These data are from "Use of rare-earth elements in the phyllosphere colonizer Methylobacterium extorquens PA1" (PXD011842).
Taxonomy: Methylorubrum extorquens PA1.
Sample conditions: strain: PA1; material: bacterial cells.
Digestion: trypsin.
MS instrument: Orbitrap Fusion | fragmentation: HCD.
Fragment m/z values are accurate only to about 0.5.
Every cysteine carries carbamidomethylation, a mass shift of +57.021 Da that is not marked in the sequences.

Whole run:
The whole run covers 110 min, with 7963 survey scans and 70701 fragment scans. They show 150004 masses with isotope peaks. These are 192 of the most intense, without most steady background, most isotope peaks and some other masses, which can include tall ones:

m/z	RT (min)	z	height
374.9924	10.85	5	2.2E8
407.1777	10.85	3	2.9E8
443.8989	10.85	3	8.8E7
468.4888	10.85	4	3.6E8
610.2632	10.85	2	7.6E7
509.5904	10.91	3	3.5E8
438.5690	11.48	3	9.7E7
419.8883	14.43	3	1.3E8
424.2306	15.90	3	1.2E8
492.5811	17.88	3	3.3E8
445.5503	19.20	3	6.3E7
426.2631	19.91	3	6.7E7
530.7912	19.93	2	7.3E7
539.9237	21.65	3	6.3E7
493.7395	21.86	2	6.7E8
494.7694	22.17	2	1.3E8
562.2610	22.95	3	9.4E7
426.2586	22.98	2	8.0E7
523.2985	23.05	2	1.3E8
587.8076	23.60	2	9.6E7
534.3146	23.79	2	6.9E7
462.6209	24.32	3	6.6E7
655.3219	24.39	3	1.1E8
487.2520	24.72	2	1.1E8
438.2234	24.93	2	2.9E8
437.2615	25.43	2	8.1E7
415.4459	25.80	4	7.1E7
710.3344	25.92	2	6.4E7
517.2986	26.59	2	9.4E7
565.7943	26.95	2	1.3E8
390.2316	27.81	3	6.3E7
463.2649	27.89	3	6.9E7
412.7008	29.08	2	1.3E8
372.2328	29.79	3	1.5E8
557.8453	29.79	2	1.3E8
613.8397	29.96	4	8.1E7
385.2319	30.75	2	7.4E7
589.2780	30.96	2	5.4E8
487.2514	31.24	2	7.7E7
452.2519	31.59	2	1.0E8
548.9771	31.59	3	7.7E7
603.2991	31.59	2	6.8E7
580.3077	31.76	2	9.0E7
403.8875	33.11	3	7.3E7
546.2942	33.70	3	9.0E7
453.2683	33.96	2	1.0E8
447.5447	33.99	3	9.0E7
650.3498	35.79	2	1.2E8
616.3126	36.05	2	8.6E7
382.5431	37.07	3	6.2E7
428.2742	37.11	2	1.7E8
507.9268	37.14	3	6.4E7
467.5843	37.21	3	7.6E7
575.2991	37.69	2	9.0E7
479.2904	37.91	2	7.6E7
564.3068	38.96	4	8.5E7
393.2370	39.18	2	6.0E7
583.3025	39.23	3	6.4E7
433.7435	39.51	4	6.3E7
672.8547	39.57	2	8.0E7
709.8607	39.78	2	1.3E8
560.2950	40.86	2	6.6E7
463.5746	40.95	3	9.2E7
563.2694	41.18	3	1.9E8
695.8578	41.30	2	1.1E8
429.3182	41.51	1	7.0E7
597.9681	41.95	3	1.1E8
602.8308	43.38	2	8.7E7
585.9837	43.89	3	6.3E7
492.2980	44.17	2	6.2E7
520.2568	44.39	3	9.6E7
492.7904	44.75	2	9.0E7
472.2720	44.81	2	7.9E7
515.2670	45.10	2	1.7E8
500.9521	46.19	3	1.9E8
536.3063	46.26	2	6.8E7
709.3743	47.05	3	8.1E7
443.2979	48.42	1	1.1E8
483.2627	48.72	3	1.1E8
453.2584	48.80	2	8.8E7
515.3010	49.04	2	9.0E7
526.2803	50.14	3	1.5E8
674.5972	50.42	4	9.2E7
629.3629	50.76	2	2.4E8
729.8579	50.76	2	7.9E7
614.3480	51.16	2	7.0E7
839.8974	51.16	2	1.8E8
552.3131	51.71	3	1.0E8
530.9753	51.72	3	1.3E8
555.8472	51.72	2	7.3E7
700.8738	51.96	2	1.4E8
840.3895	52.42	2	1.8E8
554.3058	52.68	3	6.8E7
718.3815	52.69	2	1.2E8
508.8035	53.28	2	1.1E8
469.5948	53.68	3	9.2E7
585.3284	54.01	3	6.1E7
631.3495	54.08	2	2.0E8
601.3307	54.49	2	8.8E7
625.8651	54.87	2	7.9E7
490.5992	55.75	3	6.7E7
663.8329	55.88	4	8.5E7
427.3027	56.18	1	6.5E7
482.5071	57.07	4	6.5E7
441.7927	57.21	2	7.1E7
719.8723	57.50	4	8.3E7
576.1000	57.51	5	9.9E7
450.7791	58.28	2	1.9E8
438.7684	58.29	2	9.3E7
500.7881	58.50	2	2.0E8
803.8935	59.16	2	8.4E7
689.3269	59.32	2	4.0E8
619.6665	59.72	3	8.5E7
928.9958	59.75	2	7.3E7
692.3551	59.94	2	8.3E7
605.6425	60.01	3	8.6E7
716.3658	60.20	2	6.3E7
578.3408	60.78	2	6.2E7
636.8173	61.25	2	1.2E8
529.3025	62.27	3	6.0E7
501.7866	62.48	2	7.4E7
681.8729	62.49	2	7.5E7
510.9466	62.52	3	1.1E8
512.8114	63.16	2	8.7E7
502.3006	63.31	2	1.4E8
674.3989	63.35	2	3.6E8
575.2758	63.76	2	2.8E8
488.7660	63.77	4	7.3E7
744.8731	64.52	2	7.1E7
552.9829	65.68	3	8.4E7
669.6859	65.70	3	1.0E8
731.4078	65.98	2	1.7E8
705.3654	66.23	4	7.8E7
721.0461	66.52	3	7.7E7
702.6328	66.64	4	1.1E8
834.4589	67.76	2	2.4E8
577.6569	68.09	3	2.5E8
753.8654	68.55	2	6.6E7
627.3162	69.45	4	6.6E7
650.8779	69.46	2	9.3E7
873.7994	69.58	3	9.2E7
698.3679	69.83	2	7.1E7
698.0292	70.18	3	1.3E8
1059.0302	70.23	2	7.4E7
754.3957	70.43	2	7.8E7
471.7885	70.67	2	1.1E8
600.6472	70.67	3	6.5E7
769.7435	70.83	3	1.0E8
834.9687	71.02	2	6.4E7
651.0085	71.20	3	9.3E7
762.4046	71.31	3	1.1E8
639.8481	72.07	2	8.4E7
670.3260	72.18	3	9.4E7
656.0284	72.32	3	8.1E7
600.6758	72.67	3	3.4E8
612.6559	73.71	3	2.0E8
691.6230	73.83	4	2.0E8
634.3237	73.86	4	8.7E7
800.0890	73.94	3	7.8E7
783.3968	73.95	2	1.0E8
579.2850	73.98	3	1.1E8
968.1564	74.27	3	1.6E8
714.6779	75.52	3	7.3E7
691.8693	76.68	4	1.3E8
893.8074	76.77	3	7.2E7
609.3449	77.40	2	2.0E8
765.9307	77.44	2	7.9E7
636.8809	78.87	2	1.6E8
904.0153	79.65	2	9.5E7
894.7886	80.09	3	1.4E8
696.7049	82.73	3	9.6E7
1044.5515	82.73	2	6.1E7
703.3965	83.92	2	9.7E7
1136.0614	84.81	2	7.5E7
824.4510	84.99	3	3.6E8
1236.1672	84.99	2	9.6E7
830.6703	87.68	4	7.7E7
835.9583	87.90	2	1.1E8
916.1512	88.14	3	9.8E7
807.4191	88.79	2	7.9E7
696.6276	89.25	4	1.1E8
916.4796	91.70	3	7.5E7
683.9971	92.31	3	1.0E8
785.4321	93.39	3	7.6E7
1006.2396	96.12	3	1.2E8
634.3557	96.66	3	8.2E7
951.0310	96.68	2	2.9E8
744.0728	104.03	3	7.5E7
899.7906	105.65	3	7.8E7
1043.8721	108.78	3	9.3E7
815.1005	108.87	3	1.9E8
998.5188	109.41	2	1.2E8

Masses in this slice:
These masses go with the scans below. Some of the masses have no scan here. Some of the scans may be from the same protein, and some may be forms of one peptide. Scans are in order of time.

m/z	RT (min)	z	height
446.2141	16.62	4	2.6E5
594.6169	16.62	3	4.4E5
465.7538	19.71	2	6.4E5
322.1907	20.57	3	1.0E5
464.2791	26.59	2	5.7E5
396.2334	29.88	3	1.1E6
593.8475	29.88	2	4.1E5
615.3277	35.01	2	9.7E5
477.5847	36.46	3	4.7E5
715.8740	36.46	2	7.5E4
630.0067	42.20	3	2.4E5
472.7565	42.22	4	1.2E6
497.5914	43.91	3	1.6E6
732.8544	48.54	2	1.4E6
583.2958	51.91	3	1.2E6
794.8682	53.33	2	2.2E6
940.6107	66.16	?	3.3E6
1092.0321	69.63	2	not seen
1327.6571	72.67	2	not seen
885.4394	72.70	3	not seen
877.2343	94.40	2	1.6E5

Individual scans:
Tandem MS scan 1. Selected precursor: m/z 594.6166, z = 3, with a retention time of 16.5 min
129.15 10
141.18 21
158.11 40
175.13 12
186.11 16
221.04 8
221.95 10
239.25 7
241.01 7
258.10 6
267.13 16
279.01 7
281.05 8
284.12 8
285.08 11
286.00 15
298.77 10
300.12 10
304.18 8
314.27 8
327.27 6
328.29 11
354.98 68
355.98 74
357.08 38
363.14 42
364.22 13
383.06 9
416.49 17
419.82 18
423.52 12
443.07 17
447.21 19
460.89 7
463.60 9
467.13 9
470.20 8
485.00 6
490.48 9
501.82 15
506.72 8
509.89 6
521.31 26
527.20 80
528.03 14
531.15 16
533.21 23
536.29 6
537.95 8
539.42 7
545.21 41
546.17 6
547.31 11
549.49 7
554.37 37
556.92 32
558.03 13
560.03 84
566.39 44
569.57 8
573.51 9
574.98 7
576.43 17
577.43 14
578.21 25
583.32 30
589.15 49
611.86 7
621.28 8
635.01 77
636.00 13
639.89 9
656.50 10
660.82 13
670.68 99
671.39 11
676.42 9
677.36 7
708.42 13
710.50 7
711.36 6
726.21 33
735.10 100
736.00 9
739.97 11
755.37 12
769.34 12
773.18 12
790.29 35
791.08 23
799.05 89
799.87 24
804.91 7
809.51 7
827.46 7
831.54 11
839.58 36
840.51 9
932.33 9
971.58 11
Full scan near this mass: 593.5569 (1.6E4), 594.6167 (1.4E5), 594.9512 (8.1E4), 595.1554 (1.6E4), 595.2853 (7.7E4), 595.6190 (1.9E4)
Explained peaks:
158.11: a2
175.13: y1
186.11: b2
314.27: b3
363.14: y3
364.22: y3 13C
443.07: b4
490.48: y13+++
501.82: y9++
533.21: y14+++
556.92: y15+++
566.39: y10++
635.01: y11++
670.68: y12++
676.42: y6
710.50: b13++
735.10: y13++
799.05: y14++
Best match: NAQEAHEAVRPTDMGR (confident)
Protein: DNA topoisomerase 1 (TopA, A0A2N9ANU1, Methylorubrum extorquens)

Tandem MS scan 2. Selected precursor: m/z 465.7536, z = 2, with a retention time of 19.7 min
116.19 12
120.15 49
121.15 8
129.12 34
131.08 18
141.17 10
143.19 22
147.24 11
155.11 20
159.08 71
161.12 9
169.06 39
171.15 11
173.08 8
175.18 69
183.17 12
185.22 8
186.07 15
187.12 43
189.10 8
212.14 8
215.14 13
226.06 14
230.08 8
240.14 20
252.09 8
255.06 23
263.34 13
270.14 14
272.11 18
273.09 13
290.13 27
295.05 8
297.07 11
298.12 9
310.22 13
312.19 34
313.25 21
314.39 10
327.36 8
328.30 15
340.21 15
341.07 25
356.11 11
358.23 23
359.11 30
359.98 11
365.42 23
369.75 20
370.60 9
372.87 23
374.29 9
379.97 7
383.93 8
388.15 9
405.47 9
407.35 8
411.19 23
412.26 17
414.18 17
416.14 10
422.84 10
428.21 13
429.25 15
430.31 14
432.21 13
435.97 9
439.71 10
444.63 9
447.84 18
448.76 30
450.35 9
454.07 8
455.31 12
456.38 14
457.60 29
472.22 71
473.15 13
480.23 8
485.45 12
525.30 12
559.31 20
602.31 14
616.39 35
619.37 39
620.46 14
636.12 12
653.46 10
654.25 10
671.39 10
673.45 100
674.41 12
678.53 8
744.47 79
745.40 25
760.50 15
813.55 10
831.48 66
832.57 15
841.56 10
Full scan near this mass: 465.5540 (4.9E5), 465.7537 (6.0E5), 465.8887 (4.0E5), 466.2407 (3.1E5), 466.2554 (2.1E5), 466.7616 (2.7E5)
Explained peaks:
159.08: a2
169.06: b2-H2O
175.18: y1
187.12: b2
240.14: b3-H2O
272.11: y2
455.31: y4-NH3
472.22: y4
473.15: y4 13C
559.31: y5
616.39: y6
673.45: y7
674.41: y7 13C
744.47: y8
745.40: y8 13C
831.48: y9
832.57: y9 13C
Best match: VSAGGSLSPR (confident)
Protein: Glutamine-dependent NAD(+) synthetase (nadE, B7KN64, Methylorubrum extorquens)

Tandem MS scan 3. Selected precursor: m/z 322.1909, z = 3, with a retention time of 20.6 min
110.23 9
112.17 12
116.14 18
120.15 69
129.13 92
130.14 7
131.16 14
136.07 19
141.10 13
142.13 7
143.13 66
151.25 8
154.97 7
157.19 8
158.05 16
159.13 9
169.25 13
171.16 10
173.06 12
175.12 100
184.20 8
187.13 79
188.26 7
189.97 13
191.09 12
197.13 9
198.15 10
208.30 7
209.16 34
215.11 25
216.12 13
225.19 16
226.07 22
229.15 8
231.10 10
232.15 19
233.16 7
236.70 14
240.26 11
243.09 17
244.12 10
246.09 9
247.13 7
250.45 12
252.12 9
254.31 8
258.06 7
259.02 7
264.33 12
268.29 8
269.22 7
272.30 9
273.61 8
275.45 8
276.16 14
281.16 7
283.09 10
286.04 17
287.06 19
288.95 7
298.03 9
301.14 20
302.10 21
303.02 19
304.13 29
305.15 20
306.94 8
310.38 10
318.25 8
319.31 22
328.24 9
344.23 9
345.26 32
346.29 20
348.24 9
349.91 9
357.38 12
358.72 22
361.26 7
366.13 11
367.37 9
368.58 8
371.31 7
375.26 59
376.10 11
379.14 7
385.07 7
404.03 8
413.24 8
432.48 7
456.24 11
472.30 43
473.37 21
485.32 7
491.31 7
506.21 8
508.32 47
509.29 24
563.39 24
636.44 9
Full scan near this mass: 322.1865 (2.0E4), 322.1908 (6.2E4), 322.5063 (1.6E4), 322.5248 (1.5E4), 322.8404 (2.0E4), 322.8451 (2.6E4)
Explained peaks:
136.07: Imm-Y
175.12: y1
187.13: a2
197.13: b2-H2O
215.11: b2
229.15: b4++
232.15: y2
328.24: y3-NH3
345.26: y3
491.31: y4-NH3
508.32: y4
636.44: y5
Best match: TINKYLGR (confident)
Protein: DNA topoisomerase 1 (TopA, A0A2N9ANU1, Methylorubrum extorquens)

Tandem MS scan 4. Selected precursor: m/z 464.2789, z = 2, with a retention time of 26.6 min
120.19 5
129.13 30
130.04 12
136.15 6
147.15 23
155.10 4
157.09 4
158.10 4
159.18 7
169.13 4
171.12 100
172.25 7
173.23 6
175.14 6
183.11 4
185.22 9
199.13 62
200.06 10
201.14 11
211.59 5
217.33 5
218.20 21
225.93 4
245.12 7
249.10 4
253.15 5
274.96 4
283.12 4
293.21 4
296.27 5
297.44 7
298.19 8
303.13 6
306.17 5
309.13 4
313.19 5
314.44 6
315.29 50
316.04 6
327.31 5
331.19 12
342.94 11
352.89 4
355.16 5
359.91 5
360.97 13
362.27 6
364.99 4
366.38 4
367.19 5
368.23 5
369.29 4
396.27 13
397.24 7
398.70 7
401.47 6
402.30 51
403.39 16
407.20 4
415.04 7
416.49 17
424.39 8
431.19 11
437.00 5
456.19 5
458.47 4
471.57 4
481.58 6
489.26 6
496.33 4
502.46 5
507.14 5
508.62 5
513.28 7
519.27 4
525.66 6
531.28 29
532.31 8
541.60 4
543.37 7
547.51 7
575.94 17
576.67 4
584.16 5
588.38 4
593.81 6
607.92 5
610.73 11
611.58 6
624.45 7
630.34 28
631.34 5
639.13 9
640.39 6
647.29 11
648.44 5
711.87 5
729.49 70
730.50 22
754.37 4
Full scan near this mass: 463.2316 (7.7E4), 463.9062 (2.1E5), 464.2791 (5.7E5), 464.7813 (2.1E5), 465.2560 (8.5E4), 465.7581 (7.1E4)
Explained peaks:
129.13: y1-H2O
147.15: y1
171.12: a2
199.13: b2
201.14: y2-NH3
218.20: y2
298.19: b3 or y3-NH3
315.29: y3
402.30: y4
403.39: y4 13C
513.28: y5-H2O
531.28: y5
532.31: y5 13C
630.34: y6
631.34: y6 13C
729.49: y7
730.50: y7 13C
Best match: VVVVESPAK (confident)
Protein: DNA topoisomerase 1 (TopA, A0A2N9ANU1, Methylorubrum extorquens)

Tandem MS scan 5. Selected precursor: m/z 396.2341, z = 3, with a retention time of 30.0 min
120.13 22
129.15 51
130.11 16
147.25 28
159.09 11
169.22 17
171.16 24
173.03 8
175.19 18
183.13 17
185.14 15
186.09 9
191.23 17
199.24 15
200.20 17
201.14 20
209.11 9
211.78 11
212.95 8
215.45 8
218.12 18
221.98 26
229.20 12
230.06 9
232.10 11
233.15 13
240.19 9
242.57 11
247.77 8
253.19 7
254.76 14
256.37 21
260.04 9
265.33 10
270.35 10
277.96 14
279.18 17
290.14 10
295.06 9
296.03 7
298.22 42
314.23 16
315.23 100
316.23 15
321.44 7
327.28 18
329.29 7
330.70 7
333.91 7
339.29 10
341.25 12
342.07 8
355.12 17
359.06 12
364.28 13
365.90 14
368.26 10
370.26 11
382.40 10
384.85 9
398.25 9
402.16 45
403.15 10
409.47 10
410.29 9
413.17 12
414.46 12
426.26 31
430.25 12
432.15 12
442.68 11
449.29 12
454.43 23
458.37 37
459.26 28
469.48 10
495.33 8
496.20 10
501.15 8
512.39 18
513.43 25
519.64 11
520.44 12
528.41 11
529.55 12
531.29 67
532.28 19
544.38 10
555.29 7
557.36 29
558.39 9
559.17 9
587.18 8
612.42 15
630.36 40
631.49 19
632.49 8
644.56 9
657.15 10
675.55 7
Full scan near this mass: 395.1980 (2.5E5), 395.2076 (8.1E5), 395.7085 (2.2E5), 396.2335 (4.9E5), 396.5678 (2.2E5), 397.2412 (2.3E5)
Against scan 4, this peptide measures about 259.14 Da heavier. Shared peaks include scan 4's y2, y3, y4, y5 and y6. Shifted by that mass: that scan's b2 to 458.37 (b4 here).
Explained peaks:
129.15: y1-H2O
200.20: y2-H2O
218.12: y2
279.18: b5++
298.22: y3-NH3
315.23: y3
341.25: b3-H2O
402.16: y4
403.15: y4 13C
458.37: b4
528.41: y10++
531.29: y5
532.28: y5 13C
557.36: b5
558.39: b5 13C
630.36: y6
631.49: y6 13C
Best match: MKVVVVESPAK (confident)
Protein: DNA topoisomerase 1 (TopA, A0A2N9ANU1, Methylorubrum extorquens)

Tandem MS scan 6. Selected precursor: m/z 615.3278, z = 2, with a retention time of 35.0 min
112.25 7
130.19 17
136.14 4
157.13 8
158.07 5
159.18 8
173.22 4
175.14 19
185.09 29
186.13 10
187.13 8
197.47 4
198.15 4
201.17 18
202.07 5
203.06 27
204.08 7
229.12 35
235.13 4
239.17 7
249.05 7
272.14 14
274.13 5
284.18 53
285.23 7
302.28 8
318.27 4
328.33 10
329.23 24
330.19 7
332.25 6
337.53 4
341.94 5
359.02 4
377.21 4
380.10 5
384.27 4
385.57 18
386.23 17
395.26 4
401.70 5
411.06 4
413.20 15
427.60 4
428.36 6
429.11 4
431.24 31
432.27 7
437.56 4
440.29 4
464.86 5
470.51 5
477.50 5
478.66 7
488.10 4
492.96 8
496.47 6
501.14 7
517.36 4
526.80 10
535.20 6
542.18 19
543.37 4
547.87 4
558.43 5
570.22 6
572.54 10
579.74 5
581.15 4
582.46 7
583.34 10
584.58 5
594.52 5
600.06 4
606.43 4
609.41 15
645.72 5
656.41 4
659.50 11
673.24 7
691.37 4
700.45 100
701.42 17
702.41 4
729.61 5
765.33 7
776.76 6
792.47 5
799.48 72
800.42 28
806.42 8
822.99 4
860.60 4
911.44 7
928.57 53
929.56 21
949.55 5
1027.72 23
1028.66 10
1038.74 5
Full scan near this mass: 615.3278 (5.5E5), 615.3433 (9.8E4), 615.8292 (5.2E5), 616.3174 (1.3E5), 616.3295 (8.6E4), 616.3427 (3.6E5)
Explained peaks:
157.13: y1-H2O
175.14: y1 or a2
185.09: b2-H2O
203.06: b2
272.14: y2
274.13: a3
284.18: b3-H2O
302.28: b3
329.23: y3
413.20: b4-H2O
428.36: y4
431.24: b4
432.27: b4 13C
542.18: y5
543.37: y5 13C
700.45: y7
701.42: y7 13C
799.48: y8
800.42: y8 13C
911.44: y9-NH3
928.57: y9
929.56: y9 13C
1027.72: y10
1028.66: y10 13C
Best match: TTVEVSANVGPR (confident)
Protein: DNA topoisomerase 1 (TopA, A0A2N9ANU1, Methylorubrum extorquens)

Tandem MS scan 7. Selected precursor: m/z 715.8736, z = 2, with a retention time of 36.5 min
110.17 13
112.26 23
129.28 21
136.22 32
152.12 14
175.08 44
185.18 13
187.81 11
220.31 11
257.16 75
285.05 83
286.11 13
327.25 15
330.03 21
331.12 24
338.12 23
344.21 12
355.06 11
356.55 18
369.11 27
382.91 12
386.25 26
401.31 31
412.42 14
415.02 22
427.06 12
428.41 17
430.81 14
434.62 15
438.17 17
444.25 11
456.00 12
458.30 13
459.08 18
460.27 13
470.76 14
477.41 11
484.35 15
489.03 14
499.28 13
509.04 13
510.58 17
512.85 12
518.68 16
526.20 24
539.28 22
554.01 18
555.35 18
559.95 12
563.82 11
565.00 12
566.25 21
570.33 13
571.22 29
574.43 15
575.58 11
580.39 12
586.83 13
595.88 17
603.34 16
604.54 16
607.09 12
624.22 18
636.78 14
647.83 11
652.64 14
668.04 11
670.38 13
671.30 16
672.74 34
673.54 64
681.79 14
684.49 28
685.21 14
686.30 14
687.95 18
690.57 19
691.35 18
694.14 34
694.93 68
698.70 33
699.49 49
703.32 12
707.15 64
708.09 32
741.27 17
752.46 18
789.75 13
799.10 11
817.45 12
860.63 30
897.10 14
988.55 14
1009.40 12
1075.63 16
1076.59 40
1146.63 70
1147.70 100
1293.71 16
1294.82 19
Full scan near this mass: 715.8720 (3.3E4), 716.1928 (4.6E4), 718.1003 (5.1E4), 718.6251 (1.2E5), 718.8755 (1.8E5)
Explained peaks:
175.08: y1
257.16: a2
285.05: b2
338.12: b3-H2O
430.81: y8++
571.22: b6
707.15: precursor-H2O++
741.27: b8
988.55: y10
1075.63: y11
1146.63: y12
1293.71: y13
Best match: HFASGAGITAETIR (confident)
Protein: Glutamine-dependent NAD(+) synthetase (nadE, B7KN64, Methylorubrum extorquens)

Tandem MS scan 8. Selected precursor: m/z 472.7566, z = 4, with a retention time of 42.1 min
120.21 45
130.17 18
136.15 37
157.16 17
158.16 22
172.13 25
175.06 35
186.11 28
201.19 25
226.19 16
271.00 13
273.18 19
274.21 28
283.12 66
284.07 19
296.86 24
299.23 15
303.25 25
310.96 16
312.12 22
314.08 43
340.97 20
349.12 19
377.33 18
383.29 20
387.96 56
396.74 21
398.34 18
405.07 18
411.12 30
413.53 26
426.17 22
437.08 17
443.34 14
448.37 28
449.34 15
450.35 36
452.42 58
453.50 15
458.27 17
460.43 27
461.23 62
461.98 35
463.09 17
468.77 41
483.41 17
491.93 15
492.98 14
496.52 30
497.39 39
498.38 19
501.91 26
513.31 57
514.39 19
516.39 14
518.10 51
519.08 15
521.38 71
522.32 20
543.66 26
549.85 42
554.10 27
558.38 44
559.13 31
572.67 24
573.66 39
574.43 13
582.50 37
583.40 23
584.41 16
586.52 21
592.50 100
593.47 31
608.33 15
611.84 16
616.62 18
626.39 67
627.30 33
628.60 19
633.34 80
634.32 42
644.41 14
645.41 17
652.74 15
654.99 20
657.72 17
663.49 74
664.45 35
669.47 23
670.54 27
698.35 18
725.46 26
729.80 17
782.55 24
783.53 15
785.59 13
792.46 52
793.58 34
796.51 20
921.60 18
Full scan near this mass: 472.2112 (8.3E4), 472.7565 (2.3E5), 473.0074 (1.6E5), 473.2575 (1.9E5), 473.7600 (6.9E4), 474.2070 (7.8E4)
Explained peaks:
120.21: Imm-F
157.16: y1-H2O
158.16: y1-NH3
175.06: y1
303.25: y2
398.34: b3
450.35: y3
461.23: y8++
483.41: a4
521.38: y4
522.32: y4 13C
549.85: y15+++
554.10: y10++
582.50: y11++
592.50: y5
593.47: y5 13C
626.39: b5
627.30: b5 13C
645.41: y6-H2O
663.49: y6
664.45: y6 13C
725.46: b6
782.55: b7
783.53: b7 13C
792.46: y7
921.60: y8
Best match: IQRLDVGNAEEAAAFKR (confident)
Protein: DNA topoisomerase 1 (TopA, A0A2N9ANU1, Methylorubrum extorquens)

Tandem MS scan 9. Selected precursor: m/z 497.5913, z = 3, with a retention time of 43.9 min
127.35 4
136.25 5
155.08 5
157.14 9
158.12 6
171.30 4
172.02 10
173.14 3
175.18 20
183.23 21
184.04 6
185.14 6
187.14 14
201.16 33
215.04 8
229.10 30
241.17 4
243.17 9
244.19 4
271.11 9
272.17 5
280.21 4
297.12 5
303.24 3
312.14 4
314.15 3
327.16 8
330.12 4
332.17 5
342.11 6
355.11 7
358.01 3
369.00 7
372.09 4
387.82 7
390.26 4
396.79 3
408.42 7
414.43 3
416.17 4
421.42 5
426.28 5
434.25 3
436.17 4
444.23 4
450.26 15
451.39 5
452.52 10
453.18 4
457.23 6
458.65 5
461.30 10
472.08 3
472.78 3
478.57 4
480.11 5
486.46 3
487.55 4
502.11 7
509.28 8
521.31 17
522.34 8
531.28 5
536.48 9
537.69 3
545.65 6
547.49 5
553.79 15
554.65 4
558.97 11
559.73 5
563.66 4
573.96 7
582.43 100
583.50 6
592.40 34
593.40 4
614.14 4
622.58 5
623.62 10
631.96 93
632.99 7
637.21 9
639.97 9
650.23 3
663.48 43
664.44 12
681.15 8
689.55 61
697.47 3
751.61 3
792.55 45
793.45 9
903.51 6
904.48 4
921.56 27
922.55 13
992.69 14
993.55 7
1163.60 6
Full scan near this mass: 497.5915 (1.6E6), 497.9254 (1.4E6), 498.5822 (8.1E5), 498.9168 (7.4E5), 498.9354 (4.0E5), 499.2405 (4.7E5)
Against scan 8, this peptide measures about 397.25 Da lighter. Shared peaks include that scan's y2, y5, y6, y7, y8, y8++, y10++ and y11++. Moved by the same mass: scan 8's b5 to 229.10 (b2 here).
Explained peaks:
157.14: y1-H2O
175.18: y1
201.16: a2
229.10: b2
303.24: y2
396.79: y7++
450.26: y3 or b9++
452.52: y8-H2O++
461.30: y8++
521.31: y4 or b11++
553.79: y10++
582.43: y11++
592.40: y5
593.40: y5 13C
631.96: y12++
663.48: y6
664.44: y6 13C
689.55: y13++
792.55: y7
793.45: y7 13C
921.56: y8
922.55: y8 13C
992.69: y9
993.55: y9 13C
1163.60: y11
Best match: LDVGNAEEAAAFKR (confident)
Protein: DNA topoisomerase 1 (TopA, A0A2N9ANU1, Methylorubrum extorquens)

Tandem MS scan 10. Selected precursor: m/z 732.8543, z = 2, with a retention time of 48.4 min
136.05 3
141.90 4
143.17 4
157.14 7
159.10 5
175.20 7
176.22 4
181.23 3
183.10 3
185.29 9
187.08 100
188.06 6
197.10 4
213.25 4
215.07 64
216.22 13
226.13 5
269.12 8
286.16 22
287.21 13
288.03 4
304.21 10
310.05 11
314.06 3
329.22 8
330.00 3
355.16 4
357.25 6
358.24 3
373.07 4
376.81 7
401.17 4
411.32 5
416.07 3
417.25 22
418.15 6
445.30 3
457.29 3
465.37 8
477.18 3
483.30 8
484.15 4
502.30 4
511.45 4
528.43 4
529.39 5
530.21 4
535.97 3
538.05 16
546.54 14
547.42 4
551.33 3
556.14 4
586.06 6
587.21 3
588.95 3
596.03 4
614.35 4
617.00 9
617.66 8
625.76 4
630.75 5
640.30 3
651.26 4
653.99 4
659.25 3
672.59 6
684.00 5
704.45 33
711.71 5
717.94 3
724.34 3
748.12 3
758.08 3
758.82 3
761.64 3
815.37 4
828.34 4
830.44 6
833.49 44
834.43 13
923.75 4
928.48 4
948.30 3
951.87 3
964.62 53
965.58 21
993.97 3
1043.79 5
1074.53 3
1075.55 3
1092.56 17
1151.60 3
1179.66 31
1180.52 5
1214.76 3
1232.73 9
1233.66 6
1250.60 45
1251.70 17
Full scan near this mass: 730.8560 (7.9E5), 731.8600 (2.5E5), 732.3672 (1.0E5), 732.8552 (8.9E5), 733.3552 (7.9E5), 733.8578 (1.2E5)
Explained peaks:
157.14: y1-H2O
175.20: y1
187.08: a2
197.10: b2-H2O
215.07: b2
286.16: b3
304.21: y2
355.16: b4-H2O
417.25: y3
418.15: y3 13C
483.30: b5-H2O
528.43: y4-H2O
529.39: y4-NH3
538.05: y9-H2O++
546.54: y4
547.42: y4 13C
614.35: b6-H2O
617.00: y11-H2O++
704.45: y6
815.37: y7-H2O
830.44: b8-H2O
833.49: y7
834.43: y7 13C
964.62: y8
965.58: y8 13C
1074.53: y9-H2O
1075.55: y9-NH3
1092.56: y9
1179.66: y10
1180.52: y10 13C
1232.73: y11-H2O
1250.60: y11
1251.70: y11 13C
Best match: TIASQMESAELER (confident)
Protein: DNA topoisomerase 1 (TopA, A0A2N9ANU1, Methylorubrum extorquens)

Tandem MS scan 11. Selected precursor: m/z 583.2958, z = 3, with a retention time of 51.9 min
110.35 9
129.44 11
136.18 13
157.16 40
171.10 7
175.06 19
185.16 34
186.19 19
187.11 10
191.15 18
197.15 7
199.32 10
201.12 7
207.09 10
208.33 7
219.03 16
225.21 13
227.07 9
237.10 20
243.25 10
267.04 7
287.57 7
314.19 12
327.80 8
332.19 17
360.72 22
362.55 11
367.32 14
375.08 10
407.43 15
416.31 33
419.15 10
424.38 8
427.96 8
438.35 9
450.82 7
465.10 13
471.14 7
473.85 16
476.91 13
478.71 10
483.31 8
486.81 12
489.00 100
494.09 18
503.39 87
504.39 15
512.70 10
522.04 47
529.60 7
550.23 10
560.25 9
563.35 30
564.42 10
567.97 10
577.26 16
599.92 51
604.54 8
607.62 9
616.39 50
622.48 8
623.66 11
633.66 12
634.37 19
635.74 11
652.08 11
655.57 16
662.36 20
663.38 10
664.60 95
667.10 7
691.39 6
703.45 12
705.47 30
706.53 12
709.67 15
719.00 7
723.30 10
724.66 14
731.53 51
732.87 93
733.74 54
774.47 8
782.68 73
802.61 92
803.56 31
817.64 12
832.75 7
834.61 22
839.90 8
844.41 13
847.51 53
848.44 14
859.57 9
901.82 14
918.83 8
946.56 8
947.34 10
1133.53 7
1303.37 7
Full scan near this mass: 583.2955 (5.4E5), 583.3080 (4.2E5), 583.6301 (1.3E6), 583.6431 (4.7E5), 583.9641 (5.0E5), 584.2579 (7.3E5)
Explained peaks:
157.16: y1-H2O
175.06: y1
197.15: a2
207.09: b2-H2O
225.21: b2
367.32: b8++
416.31: y4
424.38: b9++
473.85: b10++
494.09: b5
503.39: y5
504.39: y5 13C
563.35: a6
616.39: y6
623.66: b13++
662.36: b7
663.38: b7 13C
667.10: b14++
731.53: y7
802.61: y8
803.56: y8 13C
847.51: b9
848.44: b9 13C
946.56: b10
Best match: SHPGDPAANVADISGLAR (confident)
Protein: Glutamine-dependent NAD(+) synthetase (nadE, B7KN64, Methylorubrum extorquens)

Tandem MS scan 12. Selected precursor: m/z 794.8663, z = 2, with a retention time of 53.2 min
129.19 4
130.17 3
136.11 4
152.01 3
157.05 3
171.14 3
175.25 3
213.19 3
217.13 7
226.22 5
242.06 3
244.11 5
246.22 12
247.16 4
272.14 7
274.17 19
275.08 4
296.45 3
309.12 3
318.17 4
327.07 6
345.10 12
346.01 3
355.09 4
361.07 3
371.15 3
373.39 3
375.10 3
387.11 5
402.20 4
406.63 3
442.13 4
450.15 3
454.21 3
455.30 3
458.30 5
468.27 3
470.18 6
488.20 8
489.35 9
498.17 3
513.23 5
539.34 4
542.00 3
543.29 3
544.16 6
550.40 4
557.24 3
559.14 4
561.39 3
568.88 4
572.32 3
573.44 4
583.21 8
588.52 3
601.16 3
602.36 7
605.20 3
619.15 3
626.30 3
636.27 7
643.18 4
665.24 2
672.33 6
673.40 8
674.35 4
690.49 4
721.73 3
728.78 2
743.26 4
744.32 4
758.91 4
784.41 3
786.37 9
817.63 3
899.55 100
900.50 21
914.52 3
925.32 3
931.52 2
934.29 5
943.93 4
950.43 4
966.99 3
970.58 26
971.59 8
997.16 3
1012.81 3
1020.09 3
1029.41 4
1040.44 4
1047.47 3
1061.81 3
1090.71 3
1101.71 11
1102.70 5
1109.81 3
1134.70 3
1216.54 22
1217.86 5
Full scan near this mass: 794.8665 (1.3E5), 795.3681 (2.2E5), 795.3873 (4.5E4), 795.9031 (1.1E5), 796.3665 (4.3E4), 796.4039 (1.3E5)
Explained peaks:
175.25: y1
217.13: b2
246.22: y2
274.17: b3
345.10: a4
470.18: b5-H2O
488.20: b5
489.35: y4
602.36: y5
672.33: b7-H2O
673.40: y6
674.35: y6 13C
784.41: y7-H2O
899.55: y8
900.50: y8 13C
970.58: y9
971.59: y9 13C
1101.71: y10
1102.70: y10 13C
1216.54: y11
Best match: TDGVDMAPEAIQDAR (confident)
Protein: DNA topoisomerase 1 (TopA, A0A2N9ANU1, Methylorubrum extorquens)

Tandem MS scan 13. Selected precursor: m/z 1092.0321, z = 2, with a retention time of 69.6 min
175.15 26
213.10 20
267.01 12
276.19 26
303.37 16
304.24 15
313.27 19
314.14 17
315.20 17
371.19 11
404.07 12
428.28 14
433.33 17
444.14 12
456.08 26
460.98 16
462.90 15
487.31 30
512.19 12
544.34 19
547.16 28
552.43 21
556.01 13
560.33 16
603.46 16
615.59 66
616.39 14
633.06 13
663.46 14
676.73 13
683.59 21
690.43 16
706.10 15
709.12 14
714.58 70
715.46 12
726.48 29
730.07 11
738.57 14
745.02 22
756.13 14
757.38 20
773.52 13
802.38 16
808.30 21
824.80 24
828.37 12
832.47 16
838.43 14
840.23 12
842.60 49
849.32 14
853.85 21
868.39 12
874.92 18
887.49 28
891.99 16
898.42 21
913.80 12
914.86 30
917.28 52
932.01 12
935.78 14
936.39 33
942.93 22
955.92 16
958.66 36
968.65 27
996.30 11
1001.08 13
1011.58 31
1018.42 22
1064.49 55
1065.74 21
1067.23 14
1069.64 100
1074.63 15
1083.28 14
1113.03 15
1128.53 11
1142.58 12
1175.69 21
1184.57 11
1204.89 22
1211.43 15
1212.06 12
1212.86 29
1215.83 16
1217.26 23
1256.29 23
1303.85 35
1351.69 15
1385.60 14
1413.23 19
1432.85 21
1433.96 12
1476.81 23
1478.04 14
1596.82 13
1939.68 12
Explained peaks:
175.15: y1
303.37: y2
313.27: b3
428.28: b4
487.31: y4
544.34: y5
560.33: a5
615.59: y6
714.58: y7
715.46: y7 13C
842.60: y8
936.39: y16++
1069.64: y10
1083.28: precursor-H2O++
1215.83: y11-NH3
1303.85: y12
1432.85: y13
1433.96: y13 13C
Best match: LAQDCYEAYNIQVAGLAQR (confident)
Protein: Glutamine-dependent NAD(+) synthetase (nadE, B7KN64, Methylorubrum extorquens)

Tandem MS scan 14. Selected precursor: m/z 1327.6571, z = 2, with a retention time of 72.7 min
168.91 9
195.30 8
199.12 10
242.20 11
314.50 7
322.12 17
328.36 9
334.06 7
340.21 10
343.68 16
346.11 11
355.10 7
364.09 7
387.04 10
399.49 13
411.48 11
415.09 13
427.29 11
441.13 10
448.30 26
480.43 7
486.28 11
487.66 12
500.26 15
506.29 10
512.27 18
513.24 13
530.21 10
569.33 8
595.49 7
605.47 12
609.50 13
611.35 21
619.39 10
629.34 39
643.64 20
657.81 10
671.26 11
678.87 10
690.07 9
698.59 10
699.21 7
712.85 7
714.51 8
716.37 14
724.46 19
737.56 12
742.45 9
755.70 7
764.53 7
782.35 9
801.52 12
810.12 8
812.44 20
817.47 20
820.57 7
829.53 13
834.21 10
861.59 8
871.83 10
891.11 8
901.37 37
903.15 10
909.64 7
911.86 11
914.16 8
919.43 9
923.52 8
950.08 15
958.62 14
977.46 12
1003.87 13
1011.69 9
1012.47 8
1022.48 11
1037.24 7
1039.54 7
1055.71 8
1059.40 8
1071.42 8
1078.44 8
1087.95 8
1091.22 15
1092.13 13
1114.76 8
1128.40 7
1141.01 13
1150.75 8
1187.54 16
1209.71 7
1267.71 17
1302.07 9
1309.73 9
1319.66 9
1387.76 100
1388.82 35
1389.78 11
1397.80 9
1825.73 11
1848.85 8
Explained peaks:
448.30: y4
500.26: b5
611.35: b6-H2O
629.34: b6
714.51: a7
724.46: b7-H2O
742.45: b7
801.52: a8
817.47: y8
829.53: b8
1055.71: b10
1150.75: b11-H2O
1267.71: b12
1387.76: y14
1388.82: y14 13C
Best match: AVLDTEISPELVPASEGEGPQSTEAK (probable)
Protein: Glutamine-dependent NAD(+) synthetase (nadE, B7KN64, Methylorubrum extorquens)

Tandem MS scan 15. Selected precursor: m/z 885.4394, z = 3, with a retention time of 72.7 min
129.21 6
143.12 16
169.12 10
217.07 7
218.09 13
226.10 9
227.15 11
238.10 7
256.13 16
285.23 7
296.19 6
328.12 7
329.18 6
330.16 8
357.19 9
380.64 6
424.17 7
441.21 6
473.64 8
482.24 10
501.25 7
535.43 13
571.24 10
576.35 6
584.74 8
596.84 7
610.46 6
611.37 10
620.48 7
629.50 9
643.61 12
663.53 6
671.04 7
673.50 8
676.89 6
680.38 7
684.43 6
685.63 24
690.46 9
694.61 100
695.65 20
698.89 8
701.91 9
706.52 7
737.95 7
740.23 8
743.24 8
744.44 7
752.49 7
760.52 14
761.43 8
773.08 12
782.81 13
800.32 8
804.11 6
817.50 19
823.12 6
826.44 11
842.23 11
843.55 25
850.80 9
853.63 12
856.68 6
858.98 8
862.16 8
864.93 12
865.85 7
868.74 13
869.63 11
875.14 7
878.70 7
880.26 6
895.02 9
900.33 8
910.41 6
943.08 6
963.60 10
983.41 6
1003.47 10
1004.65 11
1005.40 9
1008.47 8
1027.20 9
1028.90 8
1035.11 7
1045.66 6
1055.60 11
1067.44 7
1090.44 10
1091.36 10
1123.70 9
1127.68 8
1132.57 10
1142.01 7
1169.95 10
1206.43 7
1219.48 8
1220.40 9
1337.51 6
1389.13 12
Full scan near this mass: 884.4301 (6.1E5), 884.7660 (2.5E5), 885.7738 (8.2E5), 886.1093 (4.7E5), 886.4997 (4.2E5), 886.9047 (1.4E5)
Same neutral mass as scan 14, at another charge and at about the same time. The peaks in common include scan 14's b6, b10 and y8.
Explained peaks:
129.21: y1-H2O
143.12: a2
218.09: y2
330.16: y3-NH3
482.24: b5-H2O
535.43: y5
610.46: y12++
611.37: b6-H2O
629.50: b6
663.53: y6
694.61: y14++
760.52: y7
761.43: y7 13C
817.50: y8
826.44: b16++
864.93: y17++
1003.47: y10
1055.60: b10
1132.57: y11
1219.48: y12 or b24++
Best match: AVLDTEISPELVPASEGEGPQSTEAK (confident)
Protein: Glutamine-dependent NAD(+) synthetase (nadE, B7KN64, Methylorubrum extorquens)

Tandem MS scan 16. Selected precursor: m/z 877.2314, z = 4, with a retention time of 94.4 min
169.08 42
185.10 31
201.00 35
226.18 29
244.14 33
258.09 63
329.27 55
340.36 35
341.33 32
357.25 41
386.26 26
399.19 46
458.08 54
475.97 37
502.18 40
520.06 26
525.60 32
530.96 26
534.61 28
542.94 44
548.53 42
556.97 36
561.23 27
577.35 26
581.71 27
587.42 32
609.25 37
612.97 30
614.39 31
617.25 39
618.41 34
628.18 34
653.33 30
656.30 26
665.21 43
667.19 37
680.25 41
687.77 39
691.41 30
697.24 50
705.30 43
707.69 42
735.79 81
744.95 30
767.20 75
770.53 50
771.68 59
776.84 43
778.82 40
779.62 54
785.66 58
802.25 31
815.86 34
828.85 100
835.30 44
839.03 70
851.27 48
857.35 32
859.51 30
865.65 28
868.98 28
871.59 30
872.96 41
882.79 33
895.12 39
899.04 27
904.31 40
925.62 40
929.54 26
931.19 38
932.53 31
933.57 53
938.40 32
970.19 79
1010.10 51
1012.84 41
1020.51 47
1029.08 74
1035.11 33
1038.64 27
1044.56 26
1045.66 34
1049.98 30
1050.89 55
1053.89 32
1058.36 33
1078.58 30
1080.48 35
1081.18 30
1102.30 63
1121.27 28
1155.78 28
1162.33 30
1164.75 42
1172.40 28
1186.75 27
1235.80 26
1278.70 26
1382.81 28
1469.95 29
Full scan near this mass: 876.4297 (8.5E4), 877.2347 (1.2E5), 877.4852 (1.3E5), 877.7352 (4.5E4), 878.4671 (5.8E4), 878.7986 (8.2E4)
Explained peaks: -
Best match: no peptide assigned

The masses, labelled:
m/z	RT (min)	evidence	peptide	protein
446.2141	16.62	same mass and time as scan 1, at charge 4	NAQEAHEAVRPTDMGR	TopA
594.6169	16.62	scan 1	NAQEAHEAVRPTDMGR	TopA
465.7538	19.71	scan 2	VSAGGSLSPR	nadE
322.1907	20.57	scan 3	TINKYLGR	TopA
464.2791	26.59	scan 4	VVVVESPAK	TopA
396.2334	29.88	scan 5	MKVVVVESPAK	TopA
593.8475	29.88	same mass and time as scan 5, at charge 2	MKVVVVESPAK	TopA
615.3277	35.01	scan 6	TTVEVSANVGPR	TopA
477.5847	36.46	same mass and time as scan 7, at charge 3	HFASGAGITAETIR	nadE
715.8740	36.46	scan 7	HFASGAGITAETIR	nadE
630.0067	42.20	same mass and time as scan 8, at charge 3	IQRLDVGNAEEAAAFKR	TopA
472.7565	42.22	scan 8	IQRLDVGNAEEAAAFKR	TopA
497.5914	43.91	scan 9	LDVGNAEEAAAFKR	TopA
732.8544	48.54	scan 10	TIASQMESAELER	TopA
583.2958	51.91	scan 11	SHPGDPAANVADISGLAR	nadE
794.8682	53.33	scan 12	TDGVDMAPEAIQDAR	TopA
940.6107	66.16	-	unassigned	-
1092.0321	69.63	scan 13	LAQDCYEAYNIQVAGLAQR	nadE
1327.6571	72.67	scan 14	AVLDTEISPELVPASEGEGPQSTEAK	nadE
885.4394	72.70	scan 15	AVLDTEISPELVPASEGEGPQSTEAK	nadE
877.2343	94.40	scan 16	unassigned	-

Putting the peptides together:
- Scans 1, 3, 4, 5, 6, 8, 9, 10 and 12: 9 peptides of DNA topoisomerase 1 (TopA, A0A2N9ANU1, Methylorubrum extorquens). These scans cover residues 1-11, 14-21, 219-235, 306-320, 345-360 and 384-408 of its 910 residues.
- Scans 2, 7, 11, 13, 14 and 15: 5 peptides of Glutamine-dependent NAD(+) synthetase (nadE, B7KN64, Methylorubrum extorquens). These scans cover residues 32-49, 146-159, 346-364, 546-571 and 656-665 of its 690 residues.